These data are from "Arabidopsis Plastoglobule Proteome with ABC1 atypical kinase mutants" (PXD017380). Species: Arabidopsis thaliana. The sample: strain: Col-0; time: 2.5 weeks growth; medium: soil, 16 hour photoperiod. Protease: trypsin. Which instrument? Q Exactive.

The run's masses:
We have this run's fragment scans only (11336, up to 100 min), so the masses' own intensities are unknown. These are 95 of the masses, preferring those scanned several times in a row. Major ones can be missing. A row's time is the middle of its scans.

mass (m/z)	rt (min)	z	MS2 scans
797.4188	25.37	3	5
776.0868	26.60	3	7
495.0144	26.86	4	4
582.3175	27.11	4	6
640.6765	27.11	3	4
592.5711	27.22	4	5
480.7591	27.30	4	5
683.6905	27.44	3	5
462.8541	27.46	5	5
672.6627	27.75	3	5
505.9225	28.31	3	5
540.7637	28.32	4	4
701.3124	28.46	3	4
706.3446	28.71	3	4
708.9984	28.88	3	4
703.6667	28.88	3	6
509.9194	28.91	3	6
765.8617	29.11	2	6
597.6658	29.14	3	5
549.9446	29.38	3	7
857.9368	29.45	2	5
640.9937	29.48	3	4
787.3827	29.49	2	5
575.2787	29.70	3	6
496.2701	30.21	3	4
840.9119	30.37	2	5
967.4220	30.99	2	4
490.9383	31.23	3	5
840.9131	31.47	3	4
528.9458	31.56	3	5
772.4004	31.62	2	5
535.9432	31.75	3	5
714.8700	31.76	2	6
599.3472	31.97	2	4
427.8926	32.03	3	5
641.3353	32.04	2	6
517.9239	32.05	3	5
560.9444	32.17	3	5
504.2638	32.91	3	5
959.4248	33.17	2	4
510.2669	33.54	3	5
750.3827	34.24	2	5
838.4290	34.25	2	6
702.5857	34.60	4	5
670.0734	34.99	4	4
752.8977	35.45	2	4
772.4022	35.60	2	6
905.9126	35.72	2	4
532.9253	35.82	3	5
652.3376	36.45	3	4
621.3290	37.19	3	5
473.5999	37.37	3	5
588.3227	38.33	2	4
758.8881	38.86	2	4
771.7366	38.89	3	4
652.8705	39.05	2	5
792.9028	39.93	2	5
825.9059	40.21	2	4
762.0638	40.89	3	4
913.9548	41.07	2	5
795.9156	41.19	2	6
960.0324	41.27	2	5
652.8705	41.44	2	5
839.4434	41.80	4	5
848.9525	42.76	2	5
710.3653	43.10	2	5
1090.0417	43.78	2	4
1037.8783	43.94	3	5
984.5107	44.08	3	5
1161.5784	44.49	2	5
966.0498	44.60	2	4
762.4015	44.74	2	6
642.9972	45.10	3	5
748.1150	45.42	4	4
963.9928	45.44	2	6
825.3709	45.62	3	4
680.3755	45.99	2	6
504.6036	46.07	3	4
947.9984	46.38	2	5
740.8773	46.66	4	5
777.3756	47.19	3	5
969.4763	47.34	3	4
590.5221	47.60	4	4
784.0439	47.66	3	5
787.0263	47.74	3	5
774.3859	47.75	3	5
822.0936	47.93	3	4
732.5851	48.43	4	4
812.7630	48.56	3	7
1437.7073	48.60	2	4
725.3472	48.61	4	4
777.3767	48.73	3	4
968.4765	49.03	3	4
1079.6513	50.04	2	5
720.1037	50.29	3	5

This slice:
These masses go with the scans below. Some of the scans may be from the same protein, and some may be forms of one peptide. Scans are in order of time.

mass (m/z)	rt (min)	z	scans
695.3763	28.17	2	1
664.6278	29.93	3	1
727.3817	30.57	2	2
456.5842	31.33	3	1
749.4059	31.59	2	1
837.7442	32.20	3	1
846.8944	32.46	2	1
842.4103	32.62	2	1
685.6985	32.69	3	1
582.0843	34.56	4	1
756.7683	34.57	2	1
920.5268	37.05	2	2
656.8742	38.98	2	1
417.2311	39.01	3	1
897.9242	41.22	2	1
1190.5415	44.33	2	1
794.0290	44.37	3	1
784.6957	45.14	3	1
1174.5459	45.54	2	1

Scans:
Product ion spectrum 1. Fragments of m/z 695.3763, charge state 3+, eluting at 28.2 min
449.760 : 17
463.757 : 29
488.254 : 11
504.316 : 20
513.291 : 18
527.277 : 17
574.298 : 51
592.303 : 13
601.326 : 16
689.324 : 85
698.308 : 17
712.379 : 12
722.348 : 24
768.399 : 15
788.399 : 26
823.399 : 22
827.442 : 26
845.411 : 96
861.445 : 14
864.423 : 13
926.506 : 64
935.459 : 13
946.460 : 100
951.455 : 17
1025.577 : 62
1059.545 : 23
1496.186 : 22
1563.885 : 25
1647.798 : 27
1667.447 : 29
Assignments: 463.757 b10 2+, 513.291 b11 2+, 574.298 y7, 689.324 y8, 827.442 b9, 845.411 y10, 926.506 b10, 946.460 y11, 1025.577 b11, 1059.545 y12
Shortlist:
1. TLGQKQGGGVVITGVDGGGNAAK	very likely
Source protein: Rubredoxin family protein (AN1_LOCUS22495, A0A5S9Y595)

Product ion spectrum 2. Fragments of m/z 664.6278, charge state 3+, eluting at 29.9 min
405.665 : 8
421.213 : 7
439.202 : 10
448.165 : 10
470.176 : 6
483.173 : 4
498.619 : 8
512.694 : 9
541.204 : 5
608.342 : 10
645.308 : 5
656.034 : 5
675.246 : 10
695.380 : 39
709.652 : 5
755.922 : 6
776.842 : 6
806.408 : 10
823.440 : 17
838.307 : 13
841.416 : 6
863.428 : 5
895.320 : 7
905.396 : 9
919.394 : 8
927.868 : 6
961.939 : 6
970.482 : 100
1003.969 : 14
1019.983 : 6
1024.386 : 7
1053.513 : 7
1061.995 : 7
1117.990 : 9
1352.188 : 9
Assignments: 421.213 y3-NH3, 439.202 b3, 470.176 b7 2+, 608.342 y5, 675.246 b5, 695.380 y6, 806.408 y7-NH3, 823.440 y7, 838.307 b6, 1053.513 y9
Shortlist:
1. M[Oxidation]KYPDYTETQSGLQYK with an aluminium ion in place of three protons (+23.958 Da) (unlocalised)	toss-up
Source protein: Peptidyl-prolyl cis-trans isomerase FKBP19, chloroplastic (FKBP19, Q9LYR5), if the peptide is right

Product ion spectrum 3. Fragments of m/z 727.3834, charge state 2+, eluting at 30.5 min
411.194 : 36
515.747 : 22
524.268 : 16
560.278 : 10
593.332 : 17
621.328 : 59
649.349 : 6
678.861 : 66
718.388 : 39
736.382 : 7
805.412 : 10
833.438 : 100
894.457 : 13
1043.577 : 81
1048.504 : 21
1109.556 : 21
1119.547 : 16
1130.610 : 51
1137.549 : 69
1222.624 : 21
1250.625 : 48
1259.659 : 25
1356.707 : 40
Assignments: 411.194 b4, 593.332 a6, 621.328 b6, 649.349 y7, 678.861 y14 2+, 718.388 b7, 736.382 y8, 805.412 b8, 833.438 y9, 1043.577 y11, 1048.504 b11-H2O, 1109.556 a12, 1119.547 b12-H2O, 1130.610 y12, 1137.549 b12, 1250.625 b13, 1259.659 y13, 1356.707 y14
Shortlist:
1. PPESPLPSSSSALGK	near certain
Source protein: Protein RESISTANCE TO PHYTOPHTHORA 1, chloroplastic (RPH1, Q9ZU82)

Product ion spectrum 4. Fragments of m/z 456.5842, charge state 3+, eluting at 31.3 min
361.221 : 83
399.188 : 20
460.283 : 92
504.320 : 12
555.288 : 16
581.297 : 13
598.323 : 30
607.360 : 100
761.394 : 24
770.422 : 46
Assignments: 361.221 y3, 399.188 int. PDSV, 581.297 b6-NH3, 598.323 b6, 607.360 y5, 761.394 b7, 770.422 y6
Shortlist:
1. AKPDSVYFVVSR	very likely
Source protein: Rubredoxin family protein (AN1_LOCUS22495, A0A5S9Y595)

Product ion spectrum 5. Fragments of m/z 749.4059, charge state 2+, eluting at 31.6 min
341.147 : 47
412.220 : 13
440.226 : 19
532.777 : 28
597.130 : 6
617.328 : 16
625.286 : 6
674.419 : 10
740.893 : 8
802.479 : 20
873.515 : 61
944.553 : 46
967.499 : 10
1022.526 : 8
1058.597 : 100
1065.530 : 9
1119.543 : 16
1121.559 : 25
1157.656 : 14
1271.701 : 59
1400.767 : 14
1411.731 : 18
Assignments: 341.147 b3, 625.286 b6, 674.419 y6, 740.893 p-NH3 2+, 802.479 y7, 873.515 y8, 944.553 y9, 1058.597 y10, 1121.559 b11-H2O, 1157.656 y11, 1271.701 y12, 1400.767 y13
Shortlist:
1. PENVNAAQTTLLAR	near certain
Source protein: Fructose-bisphosphate aldolase 2, chloroplastic (FBA2, Q944G9)

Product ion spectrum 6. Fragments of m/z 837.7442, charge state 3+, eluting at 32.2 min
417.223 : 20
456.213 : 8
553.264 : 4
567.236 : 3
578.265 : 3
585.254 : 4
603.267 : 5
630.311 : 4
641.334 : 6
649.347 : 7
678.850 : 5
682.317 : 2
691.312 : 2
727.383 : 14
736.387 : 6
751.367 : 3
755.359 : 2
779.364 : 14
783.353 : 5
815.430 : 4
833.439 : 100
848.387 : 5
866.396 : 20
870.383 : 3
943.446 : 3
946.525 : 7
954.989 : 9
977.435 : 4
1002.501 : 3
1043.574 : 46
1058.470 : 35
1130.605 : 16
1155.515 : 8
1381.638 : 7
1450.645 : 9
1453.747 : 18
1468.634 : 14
Relative to scan 3, this peptide measures about 1057.46 Da heavier. Shared peaks include that scan's y7, y8, y9, y11, y12 and y14 2+. Moved by the same mass: scan 3's b4 to 1468.634 (b14 here).
Assignments: 417.223 y9 2+, 456.213 b5-H2O, 553.264 int. PKDDP, 578.265 b11 2+, 585.254 b6-H2O, 603.267 b6, 649.347 y7, 678.850 y14 2+, 682.317 b7-H2O, 691.312 b13 2+, 727.383 y15 2+, 736.387 y8, 783.353 b15 2+, 815.430 y9-H2O, 833.439 y9, 943.446 b9, 946.525 y10, 954.989 y19 2+, 1043.574 y11, 1058.470 b10, 1130.605 y12, 1155.515 b11, 1381.638 b13, 1450.645 b14-H2O, 1453.747 y15, 1468.634 b14
Shortlist:
1. TSDGLEPKDDPPESPLPSSSSALGK	very likely
Source protein: Protein RESISTANCE TO PHYTOPHTHORA 1, chloroplastic (RPH1, Q9ZU82)

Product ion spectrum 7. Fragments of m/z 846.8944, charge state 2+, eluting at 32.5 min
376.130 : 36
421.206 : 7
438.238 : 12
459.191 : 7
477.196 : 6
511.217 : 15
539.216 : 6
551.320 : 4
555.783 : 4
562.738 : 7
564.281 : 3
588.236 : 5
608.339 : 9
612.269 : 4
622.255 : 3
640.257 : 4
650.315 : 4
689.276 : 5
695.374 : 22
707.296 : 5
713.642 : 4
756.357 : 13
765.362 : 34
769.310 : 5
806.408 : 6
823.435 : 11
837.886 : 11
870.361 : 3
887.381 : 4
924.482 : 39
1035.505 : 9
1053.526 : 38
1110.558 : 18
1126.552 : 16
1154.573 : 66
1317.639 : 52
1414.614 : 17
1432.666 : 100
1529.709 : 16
Assignments: 421.206 y3-NH3, 438.238 y3, 511.217 a4, 539.216 b4, 551.320 y4, 608.339 y5, 622.255 b5-H2O, 650.315 y11-H2O 2+, 695.374 y6, 707.296 int. PDYTET, 756.357 y13-H2O 2+, 765.362 y13 2+, 769.310 b6, 806.408 y7-NH3, 823.435 y7, 837.886 p-H2O 2+, 870.361 b7, 924.482 y8, 1053.526 y9, 1154.573 y10, 1317.639 y11, 1432.666 y12, 1529.709 y13
Shortlist:
1. YPDYTETQSGLQYK	near certain
Source protein: Peptidyl-prolyl cis-trans isomerase FKBP19, chloroplastic (FKBP19, Q9LYR5)

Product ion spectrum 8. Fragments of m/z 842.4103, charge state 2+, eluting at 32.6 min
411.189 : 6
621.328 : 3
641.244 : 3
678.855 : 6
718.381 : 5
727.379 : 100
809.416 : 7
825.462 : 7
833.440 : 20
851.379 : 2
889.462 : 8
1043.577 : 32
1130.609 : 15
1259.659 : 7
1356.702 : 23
Compared with scan 3, the neutral mass is about 230.05 Da heavier. Shared peaks include scan 3's y9, y11, y12, y13, y14 and y14 2+. Moved by the same mass: scan 3's b4 to 641.244 (b6 here), b6 to 851.379 (b8 here).
Assignments: 411.189 int. PPES, 621.328 y13-H2O 2+, 641.244 b6, 678.855 y14 2+, 718.381 y8-H2O, 727.379 y15 2+, 833.440 y9, 851.379 b8, 1043.577 y11, 1130.609 y12, 1259.659 y13, 1356.702 y14
Shortlist:
1. DDPPESPLPSSSSALGK	very likely
Source protein: Protein RESISTANCE TO PHYTOPHTHORA 1, chloroplastic (RPH1, Q9ZU82)

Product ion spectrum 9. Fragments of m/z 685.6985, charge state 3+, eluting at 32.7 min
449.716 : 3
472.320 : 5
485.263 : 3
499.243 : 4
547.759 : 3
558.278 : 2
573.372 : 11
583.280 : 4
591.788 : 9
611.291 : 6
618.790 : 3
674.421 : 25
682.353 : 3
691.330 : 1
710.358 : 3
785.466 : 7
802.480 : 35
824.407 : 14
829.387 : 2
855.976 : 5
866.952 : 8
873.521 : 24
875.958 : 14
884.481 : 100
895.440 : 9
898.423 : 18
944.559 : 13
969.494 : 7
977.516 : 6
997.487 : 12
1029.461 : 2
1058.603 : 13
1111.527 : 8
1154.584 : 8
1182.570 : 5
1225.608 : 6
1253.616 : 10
Against scan 5, this peptide measures about 557.28 Da heavier. Recurring here: scan 5's y6, y7, y8, y9 and y10. Moved by the same mass: that scan's b3 to 898.423 (b8 here), b6 to 1182.570 (b11 here).
Assignments: 449.716 b8 2+, 472.320 y4, 499.243 b9 2+, 547.759 b10-NH3 2+, 558.278 b5, 573.372 y5, 583.280 b11-NH3 2+, 591.788 b11 2+, 618.790 b12-NH3 2+, 674.421 y6, 691.330 b13 2+, 785.466 y7-NH3, 802.480 y7, 855.976 y16 2+, 873.521 y8, 875.958 y17-NH3 2+, 884.481 y17 2+, 898.423 b8, 944.559 y9, 969.494 a9, 977.516 y18 2+, 997.487 b9, 1058.603 y10, 1111.527 b10, 1182.570 b11, 1225.608 a12, 1253.616 b12
Shortlist:
1. TWGGRPENVNAAQTTLLAR	near certain
Source protein: Fructose-bisphosphate aldolase 2, chloroplastic (FBA2, Q944G9)

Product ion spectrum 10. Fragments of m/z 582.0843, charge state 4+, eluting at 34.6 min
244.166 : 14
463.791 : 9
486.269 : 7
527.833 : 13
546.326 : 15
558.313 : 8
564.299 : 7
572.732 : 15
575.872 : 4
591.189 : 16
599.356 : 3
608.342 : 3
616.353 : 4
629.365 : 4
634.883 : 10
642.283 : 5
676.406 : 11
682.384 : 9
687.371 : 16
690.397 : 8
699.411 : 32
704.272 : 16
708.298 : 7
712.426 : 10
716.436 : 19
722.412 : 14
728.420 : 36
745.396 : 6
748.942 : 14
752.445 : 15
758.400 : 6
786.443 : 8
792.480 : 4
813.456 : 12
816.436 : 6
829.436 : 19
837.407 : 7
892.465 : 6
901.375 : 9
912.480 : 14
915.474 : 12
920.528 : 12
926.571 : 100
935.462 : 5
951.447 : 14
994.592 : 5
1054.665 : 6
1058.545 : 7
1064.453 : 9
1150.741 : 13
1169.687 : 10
Assignments: 463.791 y9 2+, 486.269 b5, 527.833 y10 2+, 546.326 y5, 634.883 y12 2+, 682.384 b7-H2O, 690.397 y13-H2O 2+, 699.411 y13 2+, 716.436 y7, 728.420 y20 3+, 748.942 y14 2+, 813.456 y15 2+, 829.436 b8, 920.528 y17 2+, 926.571 y9, 1054.665 y10, 1169.687 y11
Shortlist:
1. AAASK[Carbamidomethyl]TIEVEVDKPLGLTLGQK	likely
2. [Carbamidomethyl]-AAASKTIEVEVDKPLGLTLGQK	long shot
The peaks do not settle the modification site.
Source protein: Rubredoxin family protein (AN1_LOCUS22495, A0A5S9Y595), if the peptide is right

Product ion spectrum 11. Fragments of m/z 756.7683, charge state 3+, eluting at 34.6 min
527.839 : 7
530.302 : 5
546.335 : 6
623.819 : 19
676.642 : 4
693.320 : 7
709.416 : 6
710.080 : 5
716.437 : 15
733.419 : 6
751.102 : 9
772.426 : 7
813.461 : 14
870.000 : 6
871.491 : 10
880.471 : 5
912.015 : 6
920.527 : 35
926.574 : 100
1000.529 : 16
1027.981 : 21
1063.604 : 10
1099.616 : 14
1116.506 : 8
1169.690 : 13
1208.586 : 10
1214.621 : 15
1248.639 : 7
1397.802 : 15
Assignments: 527.839 y10 2+, 530.302 b6, 546.335 y5, 716.437 y7, 751.102 p-NH3 3+, 772.426 b8, 813.461 y15 2+, 870.000 y16 2+, 871.491 b9, 912.015 y17-NH3 2+, 920.527 y17 2+, 926.574 y9, 1000.529 b10, 1063.604 y20 2+, 1099.616 b11, 1169.690 y11, 1214.621 b12, 1397.802 y13
Shortlist:
1. AAASKTIEVEVDKPLGLTLGQK	near certain
Source protein: Rubredoxin family protein (AN1_LOCUS22495, A0A5S9Y595)

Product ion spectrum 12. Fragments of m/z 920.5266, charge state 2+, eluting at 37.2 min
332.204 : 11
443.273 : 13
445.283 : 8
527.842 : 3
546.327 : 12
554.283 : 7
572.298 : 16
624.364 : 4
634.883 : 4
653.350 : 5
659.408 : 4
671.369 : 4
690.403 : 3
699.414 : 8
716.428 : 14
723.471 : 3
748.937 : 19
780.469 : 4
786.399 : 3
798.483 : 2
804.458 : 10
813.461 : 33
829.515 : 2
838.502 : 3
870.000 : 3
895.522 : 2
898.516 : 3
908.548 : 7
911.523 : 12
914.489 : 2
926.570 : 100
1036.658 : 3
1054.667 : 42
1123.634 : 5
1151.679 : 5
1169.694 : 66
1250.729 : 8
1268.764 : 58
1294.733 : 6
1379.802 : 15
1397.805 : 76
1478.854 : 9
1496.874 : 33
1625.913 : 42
Compared with scan 11, the neutral mass is about 428.24 Da lighter. Recurring here: that scan's y5, y7, y9, y10 2+, y11, y13, y15 2+ and y16 2+. Shifted by that mass: that scan's b10 to 572.298 (b5 here), b11 to 671.369 (b6 here).
Assignments: 445.283 y4, 527.842 y10 2+, 546.327 y5, 554.283 b5-H2O, 572.298 b5, 634.883 y12 2+, 653.350 b6-H2O, 659.408 y6, 671.369 b6, 690.403 y13-H2O 2+, 699.414 y13 2+, 716.428 y7, 748.937 y14 2+, 786.399 b7, 804.458 y15-H2O 2+, 813.461 y15 2+, 829.515 y8, 870.000 y16 2+, 908.548 y9-H2O, 911.523 p-H2O 2+, 914.489 b8, 926.570 y9, 1036.658 y10-H2O, 1054.667 y10, 1151.679 y11-H2O, 1169.694 y11, 1250.729 y12-H2O, 1268.764 y12, 1294.733 b12, 1379.802 y13-H2O, 1397.805 y13, 1478.854 y14-H2O, 1496.874 y14, 1625.913 y15
Shortlist:
1. TIEVEVDKPLGLTLGQK	near certain
Source protein: Rubredoxin family protein (AN1_LOCUS22495, A0A5S9Y595)

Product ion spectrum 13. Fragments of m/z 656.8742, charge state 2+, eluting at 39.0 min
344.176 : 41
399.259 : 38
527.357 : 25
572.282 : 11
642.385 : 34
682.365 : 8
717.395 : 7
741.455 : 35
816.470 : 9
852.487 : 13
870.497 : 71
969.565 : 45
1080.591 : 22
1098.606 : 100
Against scan 12, this peptide measures about 527.30 Da lighter. Shifted by that mass: that scan's y9 to 399.259 (y4 here), y10 to 527.357 (y5 here), y11 to 642.385 (y6 here), y12 to 741.455 (y7 here), y13 to 870.497 (y8 here).
Assignments: 344.176 b3, 399.259 y4, 527.357 y5, 642.385 y6, 741.455 y7, 852.487 y8-H2O, 870.497 y8, 969.565 y9, 1080.591 y10-H2O, 1098.606 y10
Shortlist:
1. TIEVEVDKPLGL	near certain
Source protein: Rubredoxin family protein (AN1_LOCUS22495, A0A5S9Y595)

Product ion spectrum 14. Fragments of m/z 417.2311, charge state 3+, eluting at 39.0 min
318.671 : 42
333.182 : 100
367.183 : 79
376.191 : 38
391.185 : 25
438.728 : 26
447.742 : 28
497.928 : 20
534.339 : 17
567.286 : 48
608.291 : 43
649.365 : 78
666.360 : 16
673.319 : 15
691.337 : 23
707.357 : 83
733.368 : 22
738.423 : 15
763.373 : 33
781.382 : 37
Assignments: 333.182 y3, 391.185 y7 2+, 438.728 y8-H2O 2+, 447.742 y8 2+, 608.291 b5, 707.357 b6, 763.373 y7-H2O, 781.382 y7
Shortlist:
1. EIIIDVPLASR, carrying an aluminium ion in place of three protons (+23.958 Da) at an undetermined site	very likely
Source protein: Photosystem I reaction center subunit III, chloroplastic (PSAF, Q9SHE8)

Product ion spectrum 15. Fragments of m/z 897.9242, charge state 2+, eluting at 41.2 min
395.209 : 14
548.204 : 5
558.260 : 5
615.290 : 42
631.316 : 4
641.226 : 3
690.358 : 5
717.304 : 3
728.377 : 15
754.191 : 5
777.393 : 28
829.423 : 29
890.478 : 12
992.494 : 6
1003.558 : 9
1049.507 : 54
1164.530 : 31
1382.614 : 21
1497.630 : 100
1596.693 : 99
Assignments: 395.209 y3, 548.204 int. VDW[Dioxidation]D, 558.260 y4, 615.290 y5, 631.316 b5, 728.377 y6, 829.423 y7, 992.494 y8, 1049.507 y9, 1164.530 y10, 1382.614 y11, 1497.630 y12, 1596.693 y13
Shortlist:
1. VVVDW[Dioxidation]DGYTIGYYGR	very likely
Source protein: Peptidyl-prolyl cis-trans isomerase FKBP19, chloroplastic (FKBP19, Q9LYR5)

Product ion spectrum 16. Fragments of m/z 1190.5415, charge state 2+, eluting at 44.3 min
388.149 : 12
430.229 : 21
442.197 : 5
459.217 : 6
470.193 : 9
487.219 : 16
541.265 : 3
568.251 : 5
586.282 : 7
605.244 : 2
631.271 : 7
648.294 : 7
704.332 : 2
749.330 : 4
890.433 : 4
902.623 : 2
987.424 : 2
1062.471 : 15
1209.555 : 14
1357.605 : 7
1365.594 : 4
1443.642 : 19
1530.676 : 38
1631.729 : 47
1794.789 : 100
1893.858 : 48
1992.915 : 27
Assignments: 388.149 b4, 430.229 y4, 459.217 a5, 470.193 b5-NH3, 487.219 b5, 586.282 b6, 631.271 y5-NH3, 648.294 y5, 890.433 y7, 987.424 y8-H2O, 1062.471 y9, 1209.555 y10, 1357.605 b13-H2O, 1443.642 y12, 1530.676 y13, 1631.729 y14, 1794.789 y15, 1893.858 y16, 1992.915 y17
Shortlist:
1. SGDQVVYTSSFFGDELW[Dioxidation]PADK	very likely
Source protein: Rubredoxin family protein (AN1_LOCUS22495, A0A5S9Y595)

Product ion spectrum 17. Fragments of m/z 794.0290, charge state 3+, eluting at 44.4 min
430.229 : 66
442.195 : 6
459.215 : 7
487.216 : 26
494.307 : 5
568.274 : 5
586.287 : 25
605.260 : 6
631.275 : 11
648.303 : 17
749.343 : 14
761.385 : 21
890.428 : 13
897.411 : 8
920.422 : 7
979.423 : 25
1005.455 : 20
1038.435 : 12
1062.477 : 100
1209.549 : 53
Same neutral mass as scan 16, in a different charge state and at about the same time. The peaks in common include scan 16's b5, b6, y4, y5, y7, y9 and y10.
Assignments: 430.229 y4, 487.216 b5, 568.274 b6-H2O, 586.287 b6, 631.275 y5-NH3, 648.303 y5, 749.343 b7, 761.385 y6, 890.428 y7, 1005.455 y8, 1062.477 y9, 1209.549 y10
Shortlist:
1. SGDQVVYTSSFFGDELW[Dioxidation]PADK	very likely
Source protein: Rubredoxin family protein (AN1_LOCUS22495, A0A5S9Y595)

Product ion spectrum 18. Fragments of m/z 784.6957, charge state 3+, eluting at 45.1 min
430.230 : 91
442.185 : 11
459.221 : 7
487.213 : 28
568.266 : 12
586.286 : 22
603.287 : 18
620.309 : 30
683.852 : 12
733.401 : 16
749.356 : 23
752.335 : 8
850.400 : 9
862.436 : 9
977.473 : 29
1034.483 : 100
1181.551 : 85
Compared with scan 17, this peptide measures about 28.00 Da lighter. Recurring here: scan 17's b5, b6, b7 and y4. Shifted by that mass: scan 17's y5 to 620.309, y6 to 733.401, y7 to 862.436, y8 to 977.473, y9 to 1034.483.
Assignments: 430.230 y4, 459.221 a5, 487.213 b5, 568.266 b6-H2O, 586.286 b6, 603.287 y5-NH3, 620.309 y5, 733.401 y6, 749.356 b7, 850.400 b8, 862.436 y7, 977.473 y8, 1034.483 y9, 1181.551 y10
Shortlist:
1. SGDQVVYTSSFFGDELW[Trp->Kynurenin]PADK	very likely
Source protein: Rubredoxin family protein (AN1_LOCUS22495, A0A5S9Y595)

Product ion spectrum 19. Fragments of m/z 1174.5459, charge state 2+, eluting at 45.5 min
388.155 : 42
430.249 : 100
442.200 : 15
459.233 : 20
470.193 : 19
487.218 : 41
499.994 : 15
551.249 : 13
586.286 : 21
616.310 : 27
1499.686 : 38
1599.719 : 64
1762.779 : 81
Relative to scan 18, this peptide measures about 3.99 Da lighter. The peaks in common include that scan's b5 and b6. Shifted by that mass: scan 18's y5 to 616.310.
Assignments: 470.193 b5-NH3, 487.218 b5, 586.286 b6, 616.310 y5, 1599.719 y14, 1762.779 y15
Shortlist:
1. SGDQVVYTSSFFGDELWPADK	toss-up
Source protein: Rubredoxin family protein (AN1_LOCUS22495, A0A5S9Y595), if the peptide is right

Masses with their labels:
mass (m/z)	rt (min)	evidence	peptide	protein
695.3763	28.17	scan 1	TLGQKQGGGVVITGVDGGGNAAK	Rubredoxin family protein (A0A5S9Y595)
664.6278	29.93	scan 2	M[Oxidation]KYPDYTETQSGLQYK with an aluminium ion in place of three protons (+23.958 Da); the site is not settled (only a guess)	FKBP19, if the peptide is right
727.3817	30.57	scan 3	PPESPLPSSSSALGK	RPH1
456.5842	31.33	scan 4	AKPDSVYFVVSR	Rubredoxin family protein (A0A5S9Y595)
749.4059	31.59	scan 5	PENVNAAQTTLLAR	FBA2
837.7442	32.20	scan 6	TSDGLEPKDDPPESPLPSSSSALGK	RPH1
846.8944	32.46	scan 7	YPDYTETQSGLQYK	FKBP19
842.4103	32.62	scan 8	DDPPESPLPSSSSALGK	RPH1
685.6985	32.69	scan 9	TWGGRPENVNAAQTTLLAR	FBA2
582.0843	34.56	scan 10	AAASK[Carbamidomethyl]TIEVEVDKPLGLTLGQK (uncertain)	Rubredoxin family protein (A0A5S9Y595), if the peptide is right
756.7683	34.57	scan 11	AAASKTIEVEVDKPLGLTLGQK	Rubredoxin family protein (A0A5S9Y595)
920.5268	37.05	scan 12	TIEVEVDKPLGLTLGQK	Rubredoxin family protein (A0A5S9Y595)
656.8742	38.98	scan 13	TIEVEVDKPLGL	Rubredoxin family protein (A0A5S9Y595)
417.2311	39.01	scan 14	EIIIDVPLASR with an aluminium ion in place of three protons (+23.958 Da) (unlocalised)	PSAF
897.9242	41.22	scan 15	VVVDW[Dioxidation]DGYTIGYYGR	FKBP19
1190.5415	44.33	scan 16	SGDQVVYTSSFFGDELW[Dioxidation]PADK	Rubredoxin family protein (A0A5S9Y595)
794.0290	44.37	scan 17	SGDQVVYTSSFFGDELW[Dioxidation]PADK	Rubredoxin family protein (A0A5S9Y595)
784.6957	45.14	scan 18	SGDQVVYTSSFFGDELW[Trp->Kynurenin]PADK	Rubredoxin family protein (A0A5S9Y595)
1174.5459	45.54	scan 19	SGDQVVYTSSFFGDELWPADK (uncertain)	Rubredoxin family protein (A0A5S9Y595), if the peptide is right

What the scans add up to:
- Scans 1, 4, 11, 12, 13, 16, 17 and 18: 6 peptides of Rubredoxin family protein (AN1_LOCUS22495, A0A5S9Y595). These scans cover residues 80-119, 124-144 and 154-165 of its 271 residues. Scans 10 and 19 may belong here too.
- Scans 3, 6 and 8: 3 peptides of Protein RESISTANCE TO PHYTOPHTHORA 1, chloroplastic (RPH1, Q9ZU82). These scans cover residues 34-58 of its 197 residues.
- Scans 5 and 9: 2 peptides of Fructose-bisphosphate aldolase 2, chloroplastic (FBA2, Q944G9). These scans cover residues 348-366 of its 398 residues.
- Scans 7 and 15: 2 peptides of Peptidyl-prolyl cis-trans isomerase FKBP19, chloroplastic (FKBP19, Q9LYR5). These scans cover residues 109-122 and 138-152 of its 256 residues. Scan 2 may belong here too.